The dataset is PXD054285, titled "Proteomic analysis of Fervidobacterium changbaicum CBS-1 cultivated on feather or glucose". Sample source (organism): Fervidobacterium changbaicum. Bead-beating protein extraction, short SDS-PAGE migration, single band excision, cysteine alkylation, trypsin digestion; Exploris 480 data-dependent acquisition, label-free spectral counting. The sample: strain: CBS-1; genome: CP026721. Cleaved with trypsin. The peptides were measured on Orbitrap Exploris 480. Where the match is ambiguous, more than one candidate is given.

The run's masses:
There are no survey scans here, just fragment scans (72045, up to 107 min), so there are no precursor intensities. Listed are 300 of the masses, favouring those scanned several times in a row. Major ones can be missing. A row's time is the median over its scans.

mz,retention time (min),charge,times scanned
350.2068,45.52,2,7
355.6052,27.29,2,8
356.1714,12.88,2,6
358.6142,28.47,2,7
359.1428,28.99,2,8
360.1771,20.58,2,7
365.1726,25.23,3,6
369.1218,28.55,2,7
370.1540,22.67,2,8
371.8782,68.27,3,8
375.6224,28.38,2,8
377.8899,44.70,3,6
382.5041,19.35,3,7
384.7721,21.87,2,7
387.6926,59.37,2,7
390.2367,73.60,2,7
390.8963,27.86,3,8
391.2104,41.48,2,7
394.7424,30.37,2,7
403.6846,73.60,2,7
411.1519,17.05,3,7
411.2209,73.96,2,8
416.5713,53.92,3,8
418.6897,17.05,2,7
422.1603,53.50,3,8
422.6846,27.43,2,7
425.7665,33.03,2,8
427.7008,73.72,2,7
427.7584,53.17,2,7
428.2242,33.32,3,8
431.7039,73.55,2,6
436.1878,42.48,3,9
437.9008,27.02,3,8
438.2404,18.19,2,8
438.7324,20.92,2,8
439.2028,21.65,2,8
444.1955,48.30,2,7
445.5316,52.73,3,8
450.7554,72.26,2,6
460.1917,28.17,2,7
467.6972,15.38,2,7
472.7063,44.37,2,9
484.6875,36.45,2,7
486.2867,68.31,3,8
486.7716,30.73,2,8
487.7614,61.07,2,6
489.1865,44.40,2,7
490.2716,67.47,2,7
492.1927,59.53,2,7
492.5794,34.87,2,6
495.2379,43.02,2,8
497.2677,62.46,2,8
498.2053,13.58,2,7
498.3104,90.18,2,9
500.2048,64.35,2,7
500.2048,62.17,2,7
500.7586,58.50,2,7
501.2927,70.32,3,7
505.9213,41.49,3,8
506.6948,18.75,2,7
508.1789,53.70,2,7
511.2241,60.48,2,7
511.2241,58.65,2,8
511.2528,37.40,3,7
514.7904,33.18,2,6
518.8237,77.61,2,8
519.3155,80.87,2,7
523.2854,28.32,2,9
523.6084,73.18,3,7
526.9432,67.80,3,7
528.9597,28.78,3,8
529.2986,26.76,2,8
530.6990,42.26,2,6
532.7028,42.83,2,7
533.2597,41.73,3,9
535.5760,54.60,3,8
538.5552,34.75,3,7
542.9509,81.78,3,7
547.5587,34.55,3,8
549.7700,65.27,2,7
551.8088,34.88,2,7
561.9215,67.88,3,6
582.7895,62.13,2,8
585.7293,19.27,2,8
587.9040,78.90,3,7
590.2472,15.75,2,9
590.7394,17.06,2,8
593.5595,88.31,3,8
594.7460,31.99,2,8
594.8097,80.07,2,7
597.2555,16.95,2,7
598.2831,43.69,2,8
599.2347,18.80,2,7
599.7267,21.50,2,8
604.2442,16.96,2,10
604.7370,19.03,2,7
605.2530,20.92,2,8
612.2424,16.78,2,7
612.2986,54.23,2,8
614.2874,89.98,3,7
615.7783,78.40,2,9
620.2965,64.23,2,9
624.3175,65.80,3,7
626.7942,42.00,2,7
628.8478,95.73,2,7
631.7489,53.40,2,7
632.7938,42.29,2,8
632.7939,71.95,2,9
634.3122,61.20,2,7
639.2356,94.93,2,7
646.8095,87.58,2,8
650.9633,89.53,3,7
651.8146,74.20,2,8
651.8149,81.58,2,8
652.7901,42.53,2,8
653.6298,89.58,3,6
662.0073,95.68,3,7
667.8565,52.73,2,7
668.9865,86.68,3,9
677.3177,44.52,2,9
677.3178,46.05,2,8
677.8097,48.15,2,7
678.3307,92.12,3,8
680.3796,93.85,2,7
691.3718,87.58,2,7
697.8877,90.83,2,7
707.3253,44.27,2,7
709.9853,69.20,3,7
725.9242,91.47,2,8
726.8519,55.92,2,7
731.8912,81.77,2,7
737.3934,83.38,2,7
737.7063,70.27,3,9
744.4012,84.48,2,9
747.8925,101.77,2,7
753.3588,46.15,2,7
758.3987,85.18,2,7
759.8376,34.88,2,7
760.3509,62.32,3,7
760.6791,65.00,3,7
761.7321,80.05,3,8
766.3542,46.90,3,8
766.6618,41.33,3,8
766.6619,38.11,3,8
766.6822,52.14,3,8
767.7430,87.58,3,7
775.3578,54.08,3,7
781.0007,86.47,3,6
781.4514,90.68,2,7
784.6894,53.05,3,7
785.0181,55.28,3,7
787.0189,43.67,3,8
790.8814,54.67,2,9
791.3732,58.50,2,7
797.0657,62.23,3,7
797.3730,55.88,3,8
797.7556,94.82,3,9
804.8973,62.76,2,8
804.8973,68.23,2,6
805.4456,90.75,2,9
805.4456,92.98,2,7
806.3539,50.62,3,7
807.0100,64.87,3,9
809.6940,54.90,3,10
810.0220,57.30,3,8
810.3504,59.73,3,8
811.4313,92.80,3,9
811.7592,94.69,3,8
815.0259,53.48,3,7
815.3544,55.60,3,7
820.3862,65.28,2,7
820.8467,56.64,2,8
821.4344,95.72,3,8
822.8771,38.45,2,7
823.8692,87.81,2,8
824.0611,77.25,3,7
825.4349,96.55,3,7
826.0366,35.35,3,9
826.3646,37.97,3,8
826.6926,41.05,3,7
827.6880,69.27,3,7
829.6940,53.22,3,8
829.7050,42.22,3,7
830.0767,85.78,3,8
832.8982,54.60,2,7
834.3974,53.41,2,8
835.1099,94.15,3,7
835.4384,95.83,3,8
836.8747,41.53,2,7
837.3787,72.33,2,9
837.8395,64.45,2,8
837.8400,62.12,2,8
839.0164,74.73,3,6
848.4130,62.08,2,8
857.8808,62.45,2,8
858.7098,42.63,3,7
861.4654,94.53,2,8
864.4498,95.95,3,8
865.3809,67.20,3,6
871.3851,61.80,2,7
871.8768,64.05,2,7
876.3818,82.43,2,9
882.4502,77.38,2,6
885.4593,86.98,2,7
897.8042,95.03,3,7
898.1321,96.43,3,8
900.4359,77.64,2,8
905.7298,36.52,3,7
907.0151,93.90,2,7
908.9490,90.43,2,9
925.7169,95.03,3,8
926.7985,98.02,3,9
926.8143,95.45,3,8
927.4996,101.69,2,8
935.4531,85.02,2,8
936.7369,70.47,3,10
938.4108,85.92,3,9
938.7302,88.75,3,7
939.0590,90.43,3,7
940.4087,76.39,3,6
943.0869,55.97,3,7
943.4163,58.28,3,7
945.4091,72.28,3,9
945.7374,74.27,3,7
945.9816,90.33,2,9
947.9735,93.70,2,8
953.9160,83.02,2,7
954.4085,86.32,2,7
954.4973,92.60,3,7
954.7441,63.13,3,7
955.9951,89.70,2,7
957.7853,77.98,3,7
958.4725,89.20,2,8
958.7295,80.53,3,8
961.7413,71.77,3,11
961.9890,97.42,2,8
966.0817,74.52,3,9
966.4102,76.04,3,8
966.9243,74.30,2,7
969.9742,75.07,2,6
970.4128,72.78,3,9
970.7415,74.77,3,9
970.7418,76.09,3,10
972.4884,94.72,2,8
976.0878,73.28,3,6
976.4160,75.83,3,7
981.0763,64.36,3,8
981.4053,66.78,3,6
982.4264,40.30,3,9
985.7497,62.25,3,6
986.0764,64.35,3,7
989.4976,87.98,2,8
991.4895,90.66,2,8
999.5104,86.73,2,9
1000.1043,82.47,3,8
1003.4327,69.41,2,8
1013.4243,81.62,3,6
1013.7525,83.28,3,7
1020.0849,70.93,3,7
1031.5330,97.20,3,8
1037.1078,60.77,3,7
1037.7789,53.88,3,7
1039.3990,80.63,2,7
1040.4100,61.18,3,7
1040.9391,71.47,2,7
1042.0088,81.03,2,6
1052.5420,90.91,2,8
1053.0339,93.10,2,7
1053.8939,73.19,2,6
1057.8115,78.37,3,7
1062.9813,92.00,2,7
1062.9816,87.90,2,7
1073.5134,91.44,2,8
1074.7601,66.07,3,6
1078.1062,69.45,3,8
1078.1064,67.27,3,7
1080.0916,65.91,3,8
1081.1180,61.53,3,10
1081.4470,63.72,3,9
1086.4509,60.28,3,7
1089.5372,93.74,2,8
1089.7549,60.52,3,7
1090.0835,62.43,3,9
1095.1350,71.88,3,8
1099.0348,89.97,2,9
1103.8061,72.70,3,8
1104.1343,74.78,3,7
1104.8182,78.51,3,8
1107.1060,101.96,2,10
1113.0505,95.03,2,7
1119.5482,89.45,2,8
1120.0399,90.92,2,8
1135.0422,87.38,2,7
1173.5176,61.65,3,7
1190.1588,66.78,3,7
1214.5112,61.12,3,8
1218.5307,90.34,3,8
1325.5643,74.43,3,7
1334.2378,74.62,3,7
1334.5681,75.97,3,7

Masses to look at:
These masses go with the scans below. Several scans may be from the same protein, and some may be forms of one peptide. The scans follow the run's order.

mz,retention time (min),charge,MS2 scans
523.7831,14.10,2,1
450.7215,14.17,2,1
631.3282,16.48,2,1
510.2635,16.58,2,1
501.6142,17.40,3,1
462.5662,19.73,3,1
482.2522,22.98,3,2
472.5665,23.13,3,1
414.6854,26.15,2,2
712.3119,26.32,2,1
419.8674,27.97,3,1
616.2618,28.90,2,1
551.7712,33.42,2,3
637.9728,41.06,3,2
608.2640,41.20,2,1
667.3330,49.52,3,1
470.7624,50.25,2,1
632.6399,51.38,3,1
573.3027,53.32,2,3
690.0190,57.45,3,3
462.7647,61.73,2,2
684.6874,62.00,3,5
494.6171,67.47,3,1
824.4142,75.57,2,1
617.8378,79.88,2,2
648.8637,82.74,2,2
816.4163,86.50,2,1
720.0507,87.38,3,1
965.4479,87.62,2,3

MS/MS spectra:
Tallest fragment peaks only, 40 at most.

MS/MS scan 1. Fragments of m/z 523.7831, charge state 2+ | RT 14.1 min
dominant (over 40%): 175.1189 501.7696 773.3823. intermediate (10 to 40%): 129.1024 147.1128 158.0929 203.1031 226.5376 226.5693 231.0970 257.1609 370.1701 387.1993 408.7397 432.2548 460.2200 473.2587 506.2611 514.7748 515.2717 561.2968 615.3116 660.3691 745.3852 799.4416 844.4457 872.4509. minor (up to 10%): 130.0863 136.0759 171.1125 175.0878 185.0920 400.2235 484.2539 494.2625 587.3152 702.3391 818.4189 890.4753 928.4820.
Putative peptide: TERVESAVR
Estimated confidence: 99%
Protein: 4Fe-4S dicluster domain-containing protein (CBS1_09600, A0ABX5QU33)
Annotation:
y1: 175.1189
y4: 432.2548
y5: 561.2968
y6: 660.3691
y7^2: 408.7397
y8^2: 473.2587
b2: 231.0970
b3: 387.1993
b5: 615.3116
b6: 702.3391
b7: 773.3823
b8: 872.4509
y1-NH3: 158.0929
y2-NH3: 257.1609
y7-NH3: 799.4416
y7-NH3^2: 400.2235
y8-NH3: 928.4820
b3-NH3: 370.1701
a2: 203.1031
a5: 587.3152
a7: 745.3852
precursor-H2O^2: 514.7748
precursor-NH3^2: 515.2717
int. AV: 171.1125

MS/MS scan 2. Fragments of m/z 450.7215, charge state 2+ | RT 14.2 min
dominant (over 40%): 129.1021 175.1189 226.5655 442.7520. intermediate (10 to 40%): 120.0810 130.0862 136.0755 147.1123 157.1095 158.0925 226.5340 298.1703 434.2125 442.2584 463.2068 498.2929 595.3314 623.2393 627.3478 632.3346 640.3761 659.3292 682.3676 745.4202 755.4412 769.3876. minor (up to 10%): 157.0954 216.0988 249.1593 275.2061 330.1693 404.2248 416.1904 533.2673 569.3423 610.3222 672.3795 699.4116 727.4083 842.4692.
Putative peptide: MSSPSVHR
Estimated confidence: 98%
Protein: 4Fe-4S dicluster domain-containing protein (CBS1_09600, A0ABX5QU33)
Annotation:
y1: 175.1189
y5: 595.3314
y5^2: 298.1703
y6: 682.3676
y7: 769.3876
y1-H2O: 157.1095
y1-NH3: 158.0925

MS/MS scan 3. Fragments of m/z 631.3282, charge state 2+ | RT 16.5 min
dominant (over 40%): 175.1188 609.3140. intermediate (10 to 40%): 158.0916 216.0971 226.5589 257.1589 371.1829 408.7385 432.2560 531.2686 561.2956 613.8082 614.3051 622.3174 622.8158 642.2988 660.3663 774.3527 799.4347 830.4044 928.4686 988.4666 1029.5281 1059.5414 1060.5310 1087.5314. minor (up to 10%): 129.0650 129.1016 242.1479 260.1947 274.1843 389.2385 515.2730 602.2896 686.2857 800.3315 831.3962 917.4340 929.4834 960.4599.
Compared with scan 1, the neutral mass is about 215.09 Da heavier. Recurring here: that scan's y1, y4, y5, y6 and y7^2. Shifted by that mass: that scan's b3 to 602.2896 (b5 here), b5 to 830.4044 (b7 here), b6 to 917.4340 (b8 here), b7 to 988.4666 (b9 here), b8 to 1087.5314 (b10 here).
Putative peptide: TNTERVESAVR
Estimated confidence: 99%
Protein: 4Fe-4S dicluster domain-containing protein (CBS1_09600, A0ABX5QU33)
Annotation:
y1: 175.1188
y2: 274.1843
y4: 432.2560
y5: 561.2956
y6: 660.3663
y7^2: 408.7385
b2: 216.0971
b5: 602.2896
b7: 830.4044
b8: 917.4340
b9: 988.4666
b10: 1087.5314
y1-NH3: 158.0916
y2-NH3: 257.1589
y7-NH3: 799.4347
y8-NH3: 928.4686
y9-NH3: 1029.5281
y9-NH3^2: 515.2730
a10: 1059.5414
precursor-H2O^2: 622.3174
precursor-NH3^2: 622.8158

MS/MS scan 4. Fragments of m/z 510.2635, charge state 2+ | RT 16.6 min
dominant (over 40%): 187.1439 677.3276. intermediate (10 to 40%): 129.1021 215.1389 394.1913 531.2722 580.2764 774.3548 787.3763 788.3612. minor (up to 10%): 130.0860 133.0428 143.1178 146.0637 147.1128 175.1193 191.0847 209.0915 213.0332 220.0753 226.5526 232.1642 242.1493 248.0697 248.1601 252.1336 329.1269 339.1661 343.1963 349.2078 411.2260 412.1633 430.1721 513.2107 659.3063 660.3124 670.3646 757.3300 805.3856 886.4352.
Putative peptide: TLQPAC[Carbamidomethyl]TTK
Estimated confidence: 99%
Protein: 4Fe-4S dicluster domain-containing protein (CBS1_09600, A0ABX5QU33)
Annotation:
y1: 147.1128
y2: 248.1601
y3: 349.2078
y5: 580.2764
y6: 677.3276
y6^2: 339.1661
y7: 805.3856
b2: 215.1389
b3: 343.1963
y1-H2O: 129.1021
y1-NH3: 130.0860
y7-H2O: 787.3763
y7-NH3: 788.3612
y7-H2O^2: 394.1913
a2: 187.1439
int. LQ: 242.1493
int. PAC[Carbamidomethyl]: 329.1269
int. PAC[Carbamidomethyl]T: 430.1721
C(cam) immonium: 133.0428

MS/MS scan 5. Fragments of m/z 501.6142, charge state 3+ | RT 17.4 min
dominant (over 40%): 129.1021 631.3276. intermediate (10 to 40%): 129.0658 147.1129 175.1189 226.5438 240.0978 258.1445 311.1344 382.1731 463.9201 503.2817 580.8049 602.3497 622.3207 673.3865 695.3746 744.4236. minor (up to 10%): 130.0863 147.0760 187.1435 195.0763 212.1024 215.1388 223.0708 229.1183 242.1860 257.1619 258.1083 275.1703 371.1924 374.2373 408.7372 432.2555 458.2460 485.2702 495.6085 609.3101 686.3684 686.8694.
Against scan 3, this peptide measures about 241.18 Da heavier. The peaks in common include scan 3's y1, y4 and y7^2.
Putative peptide: IKTNTERVESAVR
Estimated confidence: 99%
Protein: 4Fe-4S dicluster domain-containing protein (CBS1_09600, A0ABX5QU33)
Annotation:
y1: 175.1189
y4: 432.2555
y7^2: 408.7372
y10^2: 580.8049
y11^2: 631.3276
y12^2: 695.3746
y12^3: 463.9201
b2: 242.1860
y2-NH3: 257.1619
y11-H2O^2: 622.3207
y12-H2O^2: 686.3684
precursor-H2O^3: 495.6085
int. SAV: 258.1445
y12-H2O^2 iso1: 686.8694
Probably mixed in: EQAAVEVQK (2+), giving y1 147.1129, b2 258.1083, y2 275.1703, y3 374.2373, y4 503.2817, y5 602.3497, y6 673.3865, y7 744.4236

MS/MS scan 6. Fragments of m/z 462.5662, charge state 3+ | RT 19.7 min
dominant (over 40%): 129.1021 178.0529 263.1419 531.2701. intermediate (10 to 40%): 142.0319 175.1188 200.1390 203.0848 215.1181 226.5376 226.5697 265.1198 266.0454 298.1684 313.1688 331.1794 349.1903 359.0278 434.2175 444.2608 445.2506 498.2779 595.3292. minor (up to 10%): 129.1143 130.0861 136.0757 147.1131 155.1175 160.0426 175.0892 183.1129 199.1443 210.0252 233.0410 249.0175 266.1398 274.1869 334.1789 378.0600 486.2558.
Relative to scan 2, the neutral mass is about 485.25 Da heavier. Recurring here: scan 2's y1, y5 and y5^2.
Putative peptide: KEIDMSSPSVHR
Estimated confidence: 80%
Protein: 4Fe-4S dicluster domain-containing protein (CBS1_09600, A0ABX5QU33), if the peptide is right
Annotation:
y1: 175.1188
y4: 498.2779
y5: 595.3292
y5^2: 298.1684
b4: 486.2558
R immonium: 129.1143

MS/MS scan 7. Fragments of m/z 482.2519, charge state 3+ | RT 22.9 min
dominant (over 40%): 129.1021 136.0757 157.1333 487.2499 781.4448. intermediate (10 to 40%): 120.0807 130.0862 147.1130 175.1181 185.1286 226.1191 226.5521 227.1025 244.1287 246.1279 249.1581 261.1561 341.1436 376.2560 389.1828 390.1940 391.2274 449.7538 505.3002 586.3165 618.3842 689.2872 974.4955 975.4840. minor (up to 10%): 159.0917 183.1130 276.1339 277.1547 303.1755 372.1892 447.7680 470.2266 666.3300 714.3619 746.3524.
Putative peptide: INDKPYQVPENK
Estimated confidence: 99%
Protein: 4Fe-4S dicluster domain-containing protein (CBS1_09600, A0ABX5QU33)
Annotation:
y1: 147.1130
y2: 261.1561
y3: 390.1940
y4: 487.2499
y4^2: 244.1287
y5: 586.3165
y8: 974.4955
y11^2: 666.3300
y1-H2O: 129.1021
y1-NH3: 130.0862
y3-H2O: 372.1892
y4-NH3: 470.2266
int. PEN: 341.1436
int. PYQ: 389.1828
Y immonium: 136.0757

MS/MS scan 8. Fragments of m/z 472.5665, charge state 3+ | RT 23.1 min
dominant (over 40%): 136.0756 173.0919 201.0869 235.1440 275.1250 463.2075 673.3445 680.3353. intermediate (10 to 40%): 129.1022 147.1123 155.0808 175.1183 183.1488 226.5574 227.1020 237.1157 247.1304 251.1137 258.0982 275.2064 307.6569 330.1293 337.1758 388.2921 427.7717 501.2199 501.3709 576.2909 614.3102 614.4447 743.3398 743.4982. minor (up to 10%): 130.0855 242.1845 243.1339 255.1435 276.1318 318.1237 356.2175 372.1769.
Putative peptide: HHPELEPIGAC[Carbamidomethyl]R
Estimated confidence: 99%
Protein: 4Fe-4S dicluster domain-containing protein (CBS1_09600, A0ABX5QU33)
Annotation:
y1: 175.1183
y4: 463.2075
y5: 576.2909
y6: 673.3445
y6^2: 337.1758
b2: 275.1250
b3: 372.1769
b4: 501.2199
b4^2: 251.1137
b5: 614.3102
b5^2: 307.6569
b6: 743.3398
y2-NH3: 318.1237
a2: 247.1304
int. PE: 227.1020
int. EL: 243.1339

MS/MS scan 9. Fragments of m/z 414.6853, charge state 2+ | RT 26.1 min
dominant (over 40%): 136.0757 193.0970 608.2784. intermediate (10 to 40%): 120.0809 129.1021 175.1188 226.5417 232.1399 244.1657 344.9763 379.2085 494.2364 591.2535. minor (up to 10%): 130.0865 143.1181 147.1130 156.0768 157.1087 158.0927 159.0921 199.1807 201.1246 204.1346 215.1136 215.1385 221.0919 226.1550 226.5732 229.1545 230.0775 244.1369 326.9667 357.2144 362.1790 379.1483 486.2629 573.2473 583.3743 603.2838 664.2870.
Putative peptide: GYNDFGR
Estimated confidence: 99%
Protein: YbhB/YbcL family Raf kinase inhibitor-like protein (CBS1_00325, A0ABX5QPM0)
Annotation:
y1: 175.1188
y2: 232.1399
y3: 379.2085
y4: 494.2364
y5: 608.2784
b2: 221.0919
y1-H2O: 157.1087
y1-NH3: 158.0927
y2-NH3: 215.1136
y3-NH3: 362.1790
y5-NH3: 591.2535
a2: 193.0970
int. ND: 230.0775
F immonium: 120.0809
Y immonium: 136.0757

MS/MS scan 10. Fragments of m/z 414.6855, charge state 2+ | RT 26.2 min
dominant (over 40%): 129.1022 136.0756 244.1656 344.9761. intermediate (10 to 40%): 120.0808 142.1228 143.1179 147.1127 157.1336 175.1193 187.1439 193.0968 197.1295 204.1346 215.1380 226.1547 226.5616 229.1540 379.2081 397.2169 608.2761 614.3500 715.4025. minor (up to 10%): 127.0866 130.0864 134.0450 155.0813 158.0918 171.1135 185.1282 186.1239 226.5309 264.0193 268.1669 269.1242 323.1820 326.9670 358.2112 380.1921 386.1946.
Putative peptide: unassigned

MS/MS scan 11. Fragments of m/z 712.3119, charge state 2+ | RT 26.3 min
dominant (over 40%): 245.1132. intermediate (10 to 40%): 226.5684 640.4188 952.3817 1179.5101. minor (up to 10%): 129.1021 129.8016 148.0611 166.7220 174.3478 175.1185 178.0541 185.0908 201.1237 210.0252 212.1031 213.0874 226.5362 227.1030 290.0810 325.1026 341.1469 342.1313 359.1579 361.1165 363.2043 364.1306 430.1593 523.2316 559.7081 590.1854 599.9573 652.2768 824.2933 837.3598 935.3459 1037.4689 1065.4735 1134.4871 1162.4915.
Putative peptide: KYAC[Carbamidomethyl]EGQDINPE
Estimated confidence: 99%
Protein: YbhB/YbcL family Raf kinase inhibitor-like protein (CBS1_00325, A0ABX5QPM0)
Annotation:
y1: 148.0611
y2: 245.1132
y3: 359.1579
b3: 363.2043
b4: 523.2316
b5: 652.2768
b7: 837.3598
b8: 952.3817
b9: 1065.4735
b10: 1179.5101
y2-H2O: 227.1030
y3-H2O: 341.1469
y3-NH3: 342.1313
b8-NH3: 935.3459
b10-NH3: 1162.4915
a9: 1037.4689
int. NP: 212.1031
int. C[Carbamidomethyl]E: 290.0810
int. AC[Carbamidomethyl]E: 361.1165
int. EGQD: 430.1593

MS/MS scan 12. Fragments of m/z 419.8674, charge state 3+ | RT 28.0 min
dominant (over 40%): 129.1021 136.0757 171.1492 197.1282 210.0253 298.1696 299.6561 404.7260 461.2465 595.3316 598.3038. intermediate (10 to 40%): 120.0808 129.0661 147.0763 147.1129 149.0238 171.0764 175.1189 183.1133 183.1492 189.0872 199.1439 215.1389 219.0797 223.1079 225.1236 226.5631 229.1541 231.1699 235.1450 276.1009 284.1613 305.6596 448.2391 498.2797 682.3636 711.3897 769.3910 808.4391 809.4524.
Compared with scan 2, this peptide measures about 357.15 Da heavier. Shared peaks include that scan's y1, y5, y5^2, y6 and y7.
Putative peptide: EIDMSSPSVHR
Estimated confidence: 99%
Protein: 4Fe-4S dicluster domain-containing protein (CBS1_09600, A0ABX5QU33)
Annotation:
y1: 175.1189
y4: 498.2797
y5: 595.3316
y5^2: 298.1696
y6: 682.3636
y7: 769.3910
b2-H2O: 225.1236
a2: 215.1389
Probably mixed in: VVYSPLHGTGAR (3+), giving b2 199.1439, y5 461.2465, y6 598.3038, y7 711.3897, y8 808.4391

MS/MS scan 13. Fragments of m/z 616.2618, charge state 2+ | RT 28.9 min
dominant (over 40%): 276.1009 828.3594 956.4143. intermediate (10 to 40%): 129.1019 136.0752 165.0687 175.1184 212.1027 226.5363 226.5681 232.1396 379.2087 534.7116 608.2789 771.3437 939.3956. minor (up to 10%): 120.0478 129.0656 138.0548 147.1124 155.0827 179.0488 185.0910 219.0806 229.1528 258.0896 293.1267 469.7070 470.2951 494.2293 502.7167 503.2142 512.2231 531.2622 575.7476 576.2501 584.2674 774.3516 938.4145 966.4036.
Relative to scan 9, the neutral mass is about 403.15 Da heavier. Recurring here: scan 9's y1, y2, y3, y4 and y5.
Putative peptide: GAM[Oxidation]QGYNDFGR
Estimated confidence: 99%
Protein: YbhB/YbcL family Raf kinase inhibitor-like protein (CBS1_00325, A0ABX5QPM0)
Annotation:
y1: 175.1184
y2: 232.1396
y3: 379.2087
y4: 494.2293
y5: 608.2789
y6: 771.3437
y7: 828.3594
y8: 956.4143
b2: 129.0656
b3: 276.1009
y8-H2O: 938.4145
y8-NH3: 939.3956
y8-H2O^2: 469.7070
b3-CH4SO: 212.1027
b3-H2O: 258.0896
int. AM[Oxidation]: 219.0806
Y immonium: 136.0752

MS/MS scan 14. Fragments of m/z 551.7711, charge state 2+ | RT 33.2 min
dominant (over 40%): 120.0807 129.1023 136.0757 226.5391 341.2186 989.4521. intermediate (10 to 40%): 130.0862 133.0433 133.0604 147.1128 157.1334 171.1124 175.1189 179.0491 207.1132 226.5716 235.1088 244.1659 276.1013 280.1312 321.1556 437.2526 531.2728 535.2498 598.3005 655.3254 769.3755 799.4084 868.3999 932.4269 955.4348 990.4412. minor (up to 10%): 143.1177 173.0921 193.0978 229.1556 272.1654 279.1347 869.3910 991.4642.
Putative peptide: IGYNGPC[Carbamidomethyl]PPK
Estimated confidence: 80%
Other candidates: LGYNGPC[Carbamidomethyl]PPK (20%)
These differ only by I and L, which have the same mass.
Protein: YbhB/YbcL family Raf kinase inhibitor-like protein (CBS1_00325, A0ABX5QPM0)
Annotation, assuming the first:
y1: 147.1128
y2: 244.1659
y3: 341.2186
y5: 598.3005
y6: 655.3254
y7: 769.3755
y8: 932.4269
y9: 989.4521
b2: 171.1124
y1-H2O: 129.1023
y1-NH3: 130.0862
a2: 143.1177
C(cam) immonium: 133.0433
Y immonium: 136.0757

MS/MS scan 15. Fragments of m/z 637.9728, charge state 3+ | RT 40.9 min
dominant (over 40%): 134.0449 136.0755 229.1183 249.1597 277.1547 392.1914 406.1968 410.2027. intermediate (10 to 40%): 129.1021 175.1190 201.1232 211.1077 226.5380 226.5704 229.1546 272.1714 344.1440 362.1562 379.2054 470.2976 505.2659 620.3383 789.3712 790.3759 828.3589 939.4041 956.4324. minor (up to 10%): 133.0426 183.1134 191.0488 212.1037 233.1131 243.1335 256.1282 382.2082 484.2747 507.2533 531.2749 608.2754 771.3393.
Compared with scan 13, this peptide measures about 680.39 Da heavier. The peaks in common include scan 13's y1, y3, y5, y6, y7 and y8.
Putative peptide: VEKLPNGAM[Oxidation]QGYNDFGR
Estimated confidence: 99%
Protein: YbhB/YbcL family Raf kinase inhibitor-like protein (CBS1_00325, A0ABX5QPM0)
Annotation:
y1: 175.1190
y3: 379.2054
y5: 608.2754
y6: 771.3393
y7: 828.3589
y8: 956.4324
b2: 229.1183
b4: 470.2976
y8-NH3: 939.4041
b2-H2O: 211.1077
a2: 201.1232
int. LPNG: 382.2082
Y immonium: 136.0755

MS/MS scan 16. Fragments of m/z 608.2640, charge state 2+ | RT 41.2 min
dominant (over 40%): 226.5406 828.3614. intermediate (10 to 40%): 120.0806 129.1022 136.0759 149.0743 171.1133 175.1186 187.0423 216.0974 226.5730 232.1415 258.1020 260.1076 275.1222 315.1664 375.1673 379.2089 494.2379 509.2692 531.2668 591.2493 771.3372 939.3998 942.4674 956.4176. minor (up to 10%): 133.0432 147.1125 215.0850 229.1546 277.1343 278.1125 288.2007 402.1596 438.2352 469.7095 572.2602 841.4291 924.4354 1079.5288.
Against scan 13, the neutral mass is about 16.00 Da lighter. Recurring here: scan 13's y1, y2, y3, y4, y6, y7 and y8. Shifted by that mass: that scan's b3 to 260.1076.
Putative peptide: GAMQGYNDFGR
Estimated confidence: 99%
Protein: YbhB/YbcL family Raf kinase inhibitor-like protein (CBS1_00325, A0ABX5QPM0)
Annotation:
y1: 175.1186
y2: 232.1415
y3: 379.2089
y4: 494.2379
y6: 771.3372
y7: 828.3614
y8: 956.4176
b3: 260.1076
y5-NH3: 591.2493
y8-NH3: 939.3998
y8-H2O^2: 469.7095
int. YN: 278.1125
F immonium: 120.0806
Y immonium: 136.0759

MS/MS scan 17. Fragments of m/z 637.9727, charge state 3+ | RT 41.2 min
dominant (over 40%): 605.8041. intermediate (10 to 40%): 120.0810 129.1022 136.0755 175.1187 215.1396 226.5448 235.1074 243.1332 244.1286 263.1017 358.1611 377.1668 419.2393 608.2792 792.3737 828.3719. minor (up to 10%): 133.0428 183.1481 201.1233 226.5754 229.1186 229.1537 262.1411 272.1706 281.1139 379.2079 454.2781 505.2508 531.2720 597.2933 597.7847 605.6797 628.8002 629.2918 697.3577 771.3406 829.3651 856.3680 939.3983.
Same precursor as scan 15 and at about the same time. Shared peaks include that scan's b2, y1, y3, y5, y6 and y7.
Putative peptide: VEKLPNGAM[Oxidation]QGYNDFGR
Estimated confidence: 90%
Protein: YbhB/YbcL family Raf kinase inhibitor-like protein (CBS1_00325, A0ABX5QPM0)
Annotation:
y1: 175.1187
y3: 379.2079
y5: 608.2792
y6: 771.3406
y7: 828.3719
b2: 229.1186
y6-H2O^2: 377.1668
y8-NH3: 939.3983
a2: 201.1233
F immonium: 120.0810
Y immonium: 136.0755

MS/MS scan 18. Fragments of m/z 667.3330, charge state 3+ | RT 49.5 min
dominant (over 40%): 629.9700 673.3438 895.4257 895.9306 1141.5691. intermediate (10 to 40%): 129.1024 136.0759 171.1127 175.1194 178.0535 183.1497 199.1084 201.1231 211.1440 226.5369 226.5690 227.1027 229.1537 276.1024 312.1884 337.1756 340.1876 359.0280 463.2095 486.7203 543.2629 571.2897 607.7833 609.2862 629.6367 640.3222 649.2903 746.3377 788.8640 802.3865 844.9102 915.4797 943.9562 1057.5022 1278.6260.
Against scan 8, the neutral mass is about 584.30 Da heavier. Recurring here: scan 8's y1, y4, y6 and y6^2. Shifted by that mass, divided by the ion's charge: that scan's b4^2 to 543.2629 (b9^2 here).
Putative peptide: IPTLC[Carbamidomethyl]HHPELEPIGAC[Carbamidomethyl]R
Estimated confidence: 99%
Protein: 4Fe-4S dicluster domain-containing protein (CBS1_09600, A0ABX5QU33)
Annotation:
y1: 175.1194
y4: 463.2095
y6: 673.3438
y6^2: 337.1756
y7: 802.3865
y8: 915.4797
y10: 1141.5691
y10^2: 571.2897
y11: 1278.6260
y14^2: 844.9102
y15^2: 895.4257
y16^2: 943.9562
y16^3: 629.6367
b2: 211.1440
b3: 312.1884
b9^2: 543.2629
a2: 183.1497
int. IG: 171.1127
int. PT: 199.1084
int. PE: 227.1027
int. PEL: 340.1876
int. PTLC[Carbamidomethyl]HH: 746.3377
y16^3 iso1: 629.9700
y15^2 iso1: 895.9306

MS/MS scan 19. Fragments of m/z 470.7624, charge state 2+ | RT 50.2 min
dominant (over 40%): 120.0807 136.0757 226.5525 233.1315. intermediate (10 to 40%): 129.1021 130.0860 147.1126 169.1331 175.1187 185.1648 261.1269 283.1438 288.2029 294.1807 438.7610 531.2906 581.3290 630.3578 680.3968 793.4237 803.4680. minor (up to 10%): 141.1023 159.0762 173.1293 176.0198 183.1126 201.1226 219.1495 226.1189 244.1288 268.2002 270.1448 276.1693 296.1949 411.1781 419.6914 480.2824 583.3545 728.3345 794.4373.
Putative peptide: M[Oxidation]IVTSVFK
Estimated confidence: 99%
Protein: YbhB/YbcL family Raf kinase inhibitor-like protein (CBS1_00325, A0ABX5QPM0)
Annotation:
y1: 147.1126
y2: 294.1807
y4: 480.2824
y5: 581.3290
y6: 680.3968
b2: 261.1269
y1-H2O: 129.1021
y1-NH3: 130.0860
y2-H2O: 276.1693
b3-CH4SO: 296.1949
a2: 233.1315
precursor-CH4SO^2: 438.7610
int. VT-CO: 173.1293
int. VT-H2O: 183.1126
int. VT: 201.1226
F immonium: 120.0807

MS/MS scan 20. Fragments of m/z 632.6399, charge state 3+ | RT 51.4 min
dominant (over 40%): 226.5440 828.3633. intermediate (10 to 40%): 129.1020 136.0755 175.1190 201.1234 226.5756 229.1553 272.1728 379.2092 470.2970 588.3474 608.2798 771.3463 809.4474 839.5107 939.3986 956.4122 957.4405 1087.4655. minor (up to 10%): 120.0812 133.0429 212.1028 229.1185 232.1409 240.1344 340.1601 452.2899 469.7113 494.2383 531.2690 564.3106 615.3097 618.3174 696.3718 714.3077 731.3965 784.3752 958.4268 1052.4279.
Compared with scan 17, the neutral mass is about 16.00 Da lighter. The peaks in common include scan 17's b2, y1, y3, y5, y6 and y7.
Putative peptide: VEKLPNGAMQGYNDFGR
Estimated confidence: 99%
Protein: YbhB/YbcL family Raf kinase inhibitor-like protein (CBS1_00325, A0ABX5QPM0)
Annotation:
y1: 175.1190
y2: 232.1409
y3: 379.2092
y4: 494.2383
y5: 608.2798
y6: 771.3463
y7: 828.3633
y9: 1087.4655
b2: 229.1185
b4: 470.2970
b8: 809.4474
y8-NH3: 939.3986
y8-H2O^2: 469.7113
b4-H2O: 452.2899
a2: 201.1234
int. PN: 212.1028
int. PNGA: 340.1601
F immonium: 120.0812
Y immonium: 136.0755

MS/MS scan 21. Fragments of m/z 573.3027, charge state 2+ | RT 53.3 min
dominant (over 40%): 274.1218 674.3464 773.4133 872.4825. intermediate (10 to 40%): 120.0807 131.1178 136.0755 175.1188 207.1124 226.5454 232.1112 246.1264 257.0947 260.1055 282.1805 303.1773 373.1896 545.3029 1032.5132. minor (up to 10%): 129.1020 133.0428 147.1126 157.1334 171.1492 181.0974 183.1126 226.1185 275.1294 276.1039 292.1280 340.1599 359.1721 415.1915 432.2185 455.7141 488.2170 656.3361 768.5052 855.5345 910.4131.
Putative peptide: IC[Carbamidomethyl]VVEIEGAR
Estimated confidence: 99%
Protein: 4Fe-4S dicluster domain-containing protein (CBS1_09600, A0ABX5QU33)
Annotation:
y1: 175.1188
y3: 303.1773
y4: 432.2185
y5: 545.3029
y6: 674.3464
y7: 773.4133
y8: 872.4825
y9: 1032.5132
b2: 274.1218
b3: 373.1896
y4-NH3: 415.1915
y6-H2O: 656.3361
a2: 246.1264
int. C[Carbamidomethyl]V-CO: 232.1112
int. C[Carbamidomethyl]V: 260.1055
int. C[Carbamidomethyl]VV: 359.1721
int. C[Carbamidomethyl]VVE: 488.2170
C(cam) immonium: 133.0428

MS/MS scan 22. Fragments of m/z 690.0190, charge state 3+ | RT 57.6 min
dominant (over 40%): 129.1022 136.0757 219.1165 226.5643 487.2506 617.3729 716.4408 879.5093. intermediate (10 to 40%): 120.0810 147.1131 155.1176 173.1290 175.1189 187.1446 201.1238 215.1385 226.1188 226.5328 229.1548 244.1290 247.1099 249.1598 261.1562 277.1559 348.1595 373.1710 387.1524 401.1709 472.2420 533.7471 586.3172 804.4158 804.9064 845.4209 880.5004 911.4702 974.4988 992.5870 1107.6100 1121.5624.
Against scan 7, this peptide measures about 623.30 Da heavier. Recurring here: scan 7's y1, y2, y4, y4^2, y5 and y8.
Putative peptide: M[Oxidation]VTIYINDKPYQVPENK
Estimated confidence: 99%
Protein: 4Fe-4S dicluster domain-containing protein (CBS1_09600, A0ABX5QU33)
Annotation:
y1: 147.1131
y2: 261.1562
y4: 487.2506
y4^2: 244.1290
y5: 586.3172
y8: 974.4988
y13^2: 804.4158
y15^2: 911.4702
b2: 247.1099
b3: 348.1595
y1-H2O: 129.1022
y3-NH3: 373.1710
a2: 219.1165
Y immonium: 136.0757

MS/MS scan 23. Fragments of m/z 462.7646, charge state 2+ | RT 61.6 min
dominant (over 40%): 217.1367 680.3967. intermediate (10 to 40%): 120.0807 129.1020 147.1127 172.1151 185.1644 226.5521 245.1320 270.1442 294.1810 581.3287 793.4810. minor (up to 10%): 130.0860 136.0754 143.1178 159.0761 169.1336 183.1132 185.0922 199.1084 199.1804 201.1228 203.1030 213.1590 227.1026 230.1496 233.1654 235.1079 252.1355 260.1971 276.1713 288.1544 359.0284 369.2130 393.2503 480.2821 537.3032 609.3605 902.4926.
Against scan 19, the neutral mass is about 16.00 Da lighter. Shared peaks include scan 19's y1, y2, y4, y5 and y6. Moved by the same mass: scan 19's b2 to 245.1320.
Putative peptide: MIVTSVFK
Estimated confidence: 99%
Protein: YbhB/YbcL family Raf kinase inhibitor-like protein (CBS1_00325, A0ABX5QPM0)
Annotation:
y1: 147.1127
y2: 294.1810
y3: 393.2503
y4: 480.2821
y5: 581.3287
y6: 680.3967
y7: 793.4810
b2: 245.1320
y1-H2O: 129.1020
y1-NH3: 130.0860
y2-H2O: 276.1713
a2: 217.1367
int. VT-H2O: 183.1132
int. IV-CO: 185.1644
int. VT: 201.1228
int. IV: 213.1590
int. VTS-H2O: 270.1442
int. VTS: 288.1544
F immonium: 120.0807

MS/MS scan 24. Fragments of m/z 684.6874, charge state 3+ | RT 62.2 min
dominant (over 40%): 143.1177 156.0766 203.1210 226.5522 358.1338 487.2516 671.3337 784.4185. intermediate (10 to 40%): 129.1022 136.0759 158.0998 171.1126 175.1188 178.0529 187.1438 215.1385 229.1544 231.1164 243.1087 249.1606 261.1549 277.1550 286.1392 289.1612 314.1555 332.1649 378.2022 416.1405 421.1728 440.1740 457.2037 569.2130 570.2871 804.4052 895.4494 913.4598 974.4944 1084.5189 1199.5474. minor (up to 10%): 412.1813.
Compared with scan 22, the neutral mass is about 15.99 Da lighter. Recurring here: that scan's y2, y4, y8 and y13^2. Shifted by that mass: scan 22's b2 to 231.1164, b3 to 332.1649.
Putative peptide: MVTIYINDKPYQVPENK
Estimated confidence: 90%
Protein: 4Fe-4S dicluster domain-containing protein (CBS1_09600, A0ABX5QU33)
Annotation:
y2: 261.1549
y4: 487.2516
y8: 974.4944
y13^2: 804.4052
b2: 231.1164
b3: 332.1649
y1-H2O: 129.1022
b3-H2O: 314.1555
a2: 203.1210
int. TIY: 378.2022
Y immonium: 136.0759

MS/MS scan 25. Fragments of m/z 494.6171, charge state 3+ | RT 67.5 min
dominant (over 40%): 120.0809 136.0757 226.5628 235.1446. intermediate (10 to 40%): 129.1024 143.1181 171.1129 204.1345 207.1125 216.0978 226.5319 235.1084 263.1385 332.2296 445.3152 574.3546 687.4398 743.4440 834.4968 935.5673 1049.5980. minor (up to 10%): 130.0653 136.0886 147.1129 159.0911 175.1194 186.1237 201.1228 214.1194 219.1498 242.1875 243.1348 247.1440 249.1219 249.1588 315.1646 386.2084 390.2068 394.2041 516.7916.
Putative peptide: VYAVNTFLELKGK
Estimated confidence: 99%
Protein: YbhB/YbcL family Raf kinase inhibitor-like protein (CBS1_00325, A0ABX5QPM0)
Annotation:
y1: 147.1129
y2: 204.1345
y3: 332.2296
y4: 445.3152
y5: 574.3546
y6: 687.4398
y9: 1049.5980
b2: 263.1385
y1-H2O: 129.1024
y2-H2O: 186.1237
y9-NH3^2: 516.7916
a2: 235.1446
int. AV-CO: 143.1181
int. AV: 171.1129
int. YA-CO: 207.1125
int. VN: 214.1194
int. NT: 216.0978
int. YA: 235.1084
int. LK: 242.1875
int. LE: 243.1348
int. TF: 249.1219
int. VNT: 315.1646
F immonium: 120.0809
Y immonium: 136.0757

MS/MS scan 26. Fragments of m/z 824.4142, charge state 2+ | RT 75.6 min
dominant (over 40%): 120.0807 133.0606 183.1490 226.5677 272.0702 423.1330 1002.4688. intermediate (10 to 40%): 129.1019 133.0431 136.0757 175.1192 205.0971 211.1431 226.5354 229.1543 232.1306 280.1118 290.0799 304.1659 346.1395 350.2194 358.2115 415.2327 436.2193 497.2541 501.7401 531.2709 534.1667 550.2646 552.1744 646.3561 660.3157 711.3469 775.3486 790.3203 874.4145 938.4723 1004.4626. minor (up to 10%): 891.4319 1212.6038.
Putative peptide: LVHM[Oxidation]YDVQPIFGVN
Estimated confidence: 99%
Protein: 4Fe-4S dicluster domain-containing protein (CBS1_09600, A0ABX5QU33)
Annotation:
y1: 133.0606
y2: 232.1306
y4: 436.2193
y6: 646.3561
b3: 350.2194
b4: 497.2541
b5: 660.3157
b6: 775.3486
b7: 874.4145
b8: 1002.4688
b8^2: 501.7401
b9^2: 550.2646
b10: 1212.6038
b6-CH4SO: 711.3469
b8-CH4SO: 938.4723
int. FGV: 304.1659
int. PIF: 358.2115
int. PIFG: 415.2327
F immonium: 120.0807
Y immonium: 136.0757

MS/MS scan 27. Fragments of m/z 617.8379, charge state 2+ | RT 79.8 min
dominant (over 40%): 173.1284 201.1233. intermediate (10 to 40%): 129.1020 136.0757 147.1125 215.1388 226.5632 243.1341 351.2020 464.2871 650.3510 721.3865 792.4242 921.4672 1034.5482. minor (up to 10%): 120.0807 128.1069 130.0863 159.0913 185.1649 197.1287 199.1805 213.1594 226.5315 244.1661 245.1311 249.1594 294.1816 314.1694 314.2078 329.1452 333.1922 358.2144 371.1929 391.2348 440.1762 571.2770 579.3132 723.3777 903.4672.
Putative peptide: TVLEAAADLGFK
Estimated confidence: 99%
Protein: 4Fe-4S dicluster domain-containing protein (CBS1_09600, A0ABX5QU33)
Annotation:
y1: 147.1125
y2: 294.1816
y3: 351.2020
y4: 464.2871
y5: 579.3132
y6: 650.3510
y7: 721.3865
y8: 792.4242
y9: 921.4672
y10: 1034.5482
b2: 201.1233
b3: 314.2078
y1-H2O: 129.1020
y1-NH3: 130.0863
y3-H2O: 333.1922
a2: 173.1284
int. VL-CO: 185.1649
int. VL: 213.1594
int. LE-CO: 215.1388
int. LE: 243.1341
int. LEA: 314.1694
int. AAAD: 329.1452
int. AADL: 371.1929
F immonium: 120.0807

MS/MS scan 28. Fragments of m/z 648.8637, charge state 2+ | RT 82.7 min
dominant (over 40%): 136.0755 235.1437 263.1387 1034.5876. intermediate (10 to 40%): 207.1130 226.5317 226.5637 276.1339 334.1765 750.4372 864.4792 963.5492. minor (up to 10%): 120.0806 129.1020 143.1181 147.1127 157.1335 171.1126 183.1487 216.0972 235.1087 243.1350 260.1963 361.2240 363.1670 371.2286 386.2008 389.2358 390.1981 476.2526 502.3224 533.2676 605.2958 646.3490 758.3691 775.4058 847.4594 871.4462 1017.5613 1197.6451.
Relative to scan 25, the neutral mass is about 185.12 Da lighter. The peaks in common include that scan's b2 and y1. Shifted by that mass: scan 25's y4 to 260.1963 (y2 here), y5 to 389.2358 (y3 here), y6 to 502.3224 (y4 here), y9 to 864.4792 (y7 here).
Putative peptide: VYAVNTFLELK
Estimated confidence: 99%
Protein: YbhB/YbcL family Raf kinase inhibitor-like protein (CBS1_00325, A0ABX5QPM0)
Annotation:
y1: 147.1127
y2: 260.1963
y3: 389.2358
y4: 502.3224
y6: 750.4372
y7: 864.4792
y8: 963.5492
y9: 1034.5876
y10: 1197.6451
b2: 263.1387
b3: 334.1765
y1-H2O: 129.1020
y3-H2O: 371.2286
y7-NH3: 847.4594
y9-NH3: 1017.5613
a2: 235.1437
int. AV-CO: 143.1181
int. AV: 171.1126
int. YA-CO: 207.1130
int. NT: 216.0972
int. YA: 235.1087
int. LE: 243.1350
int. NTF: 363.1670
int. AVNT: 386.2008
int. NTFL: 476.2526
F immonium: 120.0806
Y immonium: 136.0755

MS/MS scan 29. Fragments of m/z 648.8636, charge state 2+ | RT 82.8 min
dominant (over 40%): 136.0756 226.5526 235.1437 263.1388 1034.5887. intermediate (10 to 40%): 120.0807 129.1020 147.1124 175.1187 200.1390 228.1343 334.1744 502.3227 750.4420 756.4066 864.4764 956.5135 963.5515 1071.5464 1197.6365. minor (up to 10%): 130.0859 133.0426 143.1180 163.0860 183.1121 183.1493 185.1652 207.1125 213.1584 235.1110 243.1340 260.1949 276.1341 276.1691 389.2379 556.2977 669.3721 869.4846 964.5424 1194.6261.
The same precursor as scan 28 and at about the same time. Shared peaks include that scan's y2, y3, y4, y6, y7, y8, y9 and y10.
Putative peptide: VYAVNTFLELK
Estimated confidence: 99%
Protein: YbhB/YbcL family Raf kinase inhibitor-like protein (CBS1_00325, A0ABX5QPM0)
Annotation:
y1: 147.1124
y2: 260.1949
y3: 389.2379
y4: 502.3227
y6: 750.4420
y7: 864.4764
y8: 963.5515
y9: 1034.5887
y10: 1197.6365
b2: 263.1388
b3: 334.1744
y1-H2O: 129.1020
y1-NH3: 130.0859
a2: 235.1437
int. LE: 243.1340
F immonium: 120.0807
Y immonium: 136.0756
Probably mixed in: NLDSISIYAFR (2+), giving y1 175.1187, b2 228.1343, y5 669.3721, y6 756.4066, y7 869.4846, y8 956.5135, y9 1071.5464

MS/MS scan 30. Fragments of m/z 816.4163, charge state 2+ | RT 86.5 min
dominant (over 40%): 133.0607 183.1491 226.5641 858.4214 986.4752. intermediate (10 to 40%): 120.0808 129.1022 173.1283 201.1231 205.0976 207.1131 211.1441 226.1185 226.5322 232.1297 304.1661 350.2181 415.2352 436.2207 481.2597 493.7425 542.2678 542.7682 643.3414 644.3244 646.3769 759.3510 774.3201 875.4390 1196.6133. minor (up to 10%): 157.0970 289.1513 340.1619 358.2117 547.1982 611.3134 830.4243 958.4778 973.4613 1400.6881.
Relative to scan 26, the neutral mass is about 16.00 Da lighter. Recurring here: that scan's b3, y1, y2 and y4. Shifted by that mass: scan 26's b4 to 481.2597, b5 to 644.3244, b6 to 759.3510, b7 to 858.4214, b8 to 986.4752.
Putative peptide: LVHMYDVQPIFGVN
Estimated confidence: 99%
Protein: 4Fe-4S dicluster domain-containing protein (CBS1_09600, A0ABX5QU33)
Annotation:
y1: 133.0607
y2: 232.1297
y3: 289.1513
y4: 436.2207
b3: 350.2181
b4: 481.2597
b5: 644.3244
b6: 759.3510
b7: 858.4214
b8: 986.4752
b8^2: 493.7425
b9^2: 542.2678
b10: 1196.6133
b12: 1400.6881
a7: 830.4243
a8: 958.4778
int. GV-CO: 129.1022
int. GV: 157.0970
int. PI-CO: 183.1491
int. FG: 205.0976
int. PI: 211.1441
int. QP: 226.1185
int. FGV: 304.1661
int. PIF: 358.2117
int. PIFG: 415.2352
int. HMYD: 547.1982
F immonium: 120.0808
b9^2 iso1: 542.7682

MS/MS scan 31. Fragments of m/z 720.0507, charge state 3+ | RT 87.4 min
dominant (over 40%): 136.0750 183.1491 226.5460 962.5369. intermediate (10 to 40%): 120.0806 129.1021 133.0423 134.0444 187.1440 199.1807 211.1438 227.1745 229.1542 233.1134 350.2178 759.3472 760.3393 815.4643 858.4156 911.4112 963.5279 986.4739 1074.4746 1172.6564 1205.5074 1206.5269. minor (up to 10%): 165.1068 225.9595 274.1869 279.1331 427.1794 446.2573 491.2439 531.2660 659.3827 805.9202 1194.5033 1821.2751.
Against scan 30, the neutral mass is about 526.31 Da heavier. Shared peaks include scan 30's b3, b6, b7 and b8. Shifted by that mass: that scan's y1 to 659.3827 (y6 here), y3 to 815.4643 (y8 here), y4 to 962.5369 (y9 here).
Putative peptide: LVHMYDVQPIFGVNVALDK
Estimated confidence: 90%
Protein: 4Fe-4S dicluster domain-containing protein (CBS1_09600, A0ABX5QU33)
Annotation:
y4: 446.2573
y6: 659.3827
y8: 815.4643
y9: 962.5369
y11: 1172.6564
b3: 350.2178
b6: 759.3472
b7: 858.4156
b8: 986.4739
y1-H2O: 129.1021
F immonium: 120.0806
Y immonium: 136.0750

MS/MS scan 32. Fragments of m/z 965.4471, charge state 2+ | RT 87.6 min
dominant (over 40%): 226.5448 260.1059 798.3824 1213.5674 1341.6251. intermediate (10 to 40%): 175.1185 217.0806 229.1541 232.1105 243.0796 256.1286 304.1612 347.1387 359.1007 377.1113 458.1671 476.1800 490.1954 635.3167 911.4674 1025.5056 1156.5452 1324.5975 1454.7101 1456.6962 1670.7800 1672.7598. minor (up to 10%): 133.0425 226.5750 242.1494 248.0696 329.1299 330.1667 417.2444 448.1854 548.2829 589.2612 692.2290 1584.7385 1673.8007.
Putative peptide: VC[Carbamidomethyl]SEIQGMNIYSMIER
Estimated confidence: 99%
Protein: 4Fe-4S dicluster domain-containing protein (CBS1_09600, A0ABX5QU33)
Annotation:
y1: 175.1185
y2: 304.1612
y3: 417.2444
y4: 548.2829
y5: 635.3167
y6: 798.3824
y7: 911.4674
y8: 1025.5056
y9: 1156.5452
y10: 1213.5674
y11: 1341.6251
y12: 1454.7101
y14: 1670.7800
b2: 260.1059
b3: 347.1387
b4: 476.1800
b5: 589.2612
y11-NH3: 1324.5975
b3-H2O: 329.1299
b4-H2O: 458.1671
a2: 232.1105
a4: 448.1854
int. SE: 217.0806
int. IQ: 242.1494
int. C[Carbamidomethyl]S: 248.0696
int. SEI: 330.1667
int. C[Carbamidomethyl]SE-H2O: 359.1007
int. C[Carbamidomethyl]SE: 377.1113
int. C[Carbamidomethyl]SEI: 490.1954
C(cam) immonium: 133.0425

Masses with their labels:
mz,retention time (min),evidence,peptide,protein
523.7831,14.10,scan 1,TERVESAVR,4Fe-4S dicluster domain-containing protein (A0ABX5QU33)
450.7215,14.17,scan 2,MSSPSVHR,4Fe-4S dicluster domain-containing protein (A0ABX5QU33)
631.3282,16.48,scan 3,TNTERVESAVR,4Fe-4S dicluster domain-containing protein (A0ABX5QU33)
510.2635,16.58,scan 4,TLQPAC[Carbamidomethyl]TTK,4Fe-4S dicluster domain-containing protein (A0ABX5QU33)
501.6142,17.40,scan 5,IKTNTERVESAVR,4Fe-4S dicluster domain-containing protein (A0ABX5QU33)
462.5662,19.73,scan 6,KEIDMSSPSVHR (uncertain),"4Fe-4S dicluster domain-containing protein (A0ABX5QU33), if the peptide is right"
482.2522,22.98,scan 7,INDKPYQVPENK,4Fe-4S dicluster domain-containing protein (A0ABX5QU33)
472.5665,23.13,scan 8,HHPELEPIGAC[Carbamidomethyl]R,4Fe-4S dicluster domain-containing protein (A0ABX5QU33)
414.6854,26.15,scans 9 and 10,GYNDFGR,YbhB/YbcL family Raf kinase inhibitor-like protein (A0ABX5QPM0)
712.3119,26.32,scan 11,KYAC[Carbamidomethyl]EGQDINPE,YbhB/YbcL family Raf kinase inhibitor-like protein (A0ABX5QPM0)
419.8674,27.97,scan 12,EIDMSSPSVHR,4Fe-4S dicluster domain-containing protein (A0ABX5QU33)
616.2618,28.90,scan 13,GAM[Oxidation]QGYNDFGR,YbhB/YbcL family Raf kinase inhibitor-like protein (A0ABX5QPM0)
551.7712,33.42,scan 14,IGYNGPC[Carbamidomethyl]PPK (I or L uncertain),YbhB/YbcL family Raf kinase inhibitor-like protein (A0ABX5QPM0)
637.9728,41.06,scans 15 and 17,VEKLPNGAM[Oxidation]QGYNDFGR,YbhB/YbcL family Raf kinase inhibitor-like protein (A0ABX5QPM0)
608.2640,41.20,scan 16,GAMQGYNDFGR,YbhB/YbcL family Raf kinase inhibitor-like protein (A0ABX5QPM0)
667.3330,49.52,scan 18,IPTLC[Carbamidomethyl]HHPELEPIGAC[Carbamidomethyl]R,4Fe-4S dicluster domain-containing protein (A0ABX5QU33)
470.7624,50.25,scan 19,M[Oxidation]IVTSVFK,YbhB/YbcL family Raf kinase inhibitor-like protein (A0ABX5QPM0)
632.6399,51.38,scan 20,VEKLPNGAMQGYNDFGR,YbhB/YbcL family Raf kinase inhibitor-like protein (A0ABX5QPM0)
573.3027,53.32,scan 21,IC[Carbamidomethyl]VVEIEGAR,4Fe-4S dicluster domain-containing protein (A0ABX5QU33)
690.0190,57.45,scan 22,M[Oxidation]VTIYINDKPYQVPENK,4Fe-4S dicluster domain-containing protein (A0ABX5QU33)
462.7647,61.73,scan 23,MIVTSVFK,YbhB/YbcL family Raf kinase inhibitor-like protein (A0ABX5QPM0)
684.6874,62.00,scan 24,MVTIYINDKPYQVPENK,4Fe-4S dicluster domain-containing protein (A0ABX5QU33)
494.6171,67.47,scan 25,VYAVNTFLELKGK,YbhB/YbcL family Raf kinase inhibitor-like protein (A0ABX5QPM0)
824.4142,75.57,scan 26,LVHM[Oxidation]YDVQPIFGVN,4Fe-4S dicluster domain-containing protein (A0ABX5QU33)
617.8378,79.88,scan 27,TVLEAAADLGFK,4Fe-4S dicluster domain-containing protein (A0ABX5QU33)
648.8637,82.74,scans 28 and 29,VYAVNTFLELK,YbhB/YbcL family Raf kinase inhibitor-like protein (A0ABX5QPM0)
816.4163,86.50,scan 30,LVHMYDVQPIFGVN,4Fe-4S dicluster domain-containing protein (A0ABX5QU33)
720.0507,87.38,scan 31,LVHMYDVQPIFGVNVALDK,4Fe-4S dicluster domain-containing protein (A0ABX5QU33)
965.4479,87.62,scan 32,VC[Carbamidomethyl]SEIQGMNIYSMIER,4Fe-4S dicluster domain-containing protein (A0ABX5QU33)

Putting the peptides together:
- Scans 1, 2, 3, 4, 5, 7, 8, 12, 18, 21, 22, 24, 26, 27, 30, 31 and 32: 15 peptides of 4Fe-4S dicluster domain-containing protein (CBS1_09600, A0ABX5QU33). These scans cover residues 1-65, 72-84, 112-141 and 155-170 of its 588 residues. Scan 6 may belong here too.
- Scans 9, 11, 13, 14, 15, 16, 17, 19, 20, 23, 25, 28 and 29: 8 peptides of YbhB/YbcL family Raf kinase inhibitor-like protein (CBS1_00325, A0ABX5QPM0). These scans cover residues 1-8, 16-27, 78-104 and 115-127 of its 154 residues.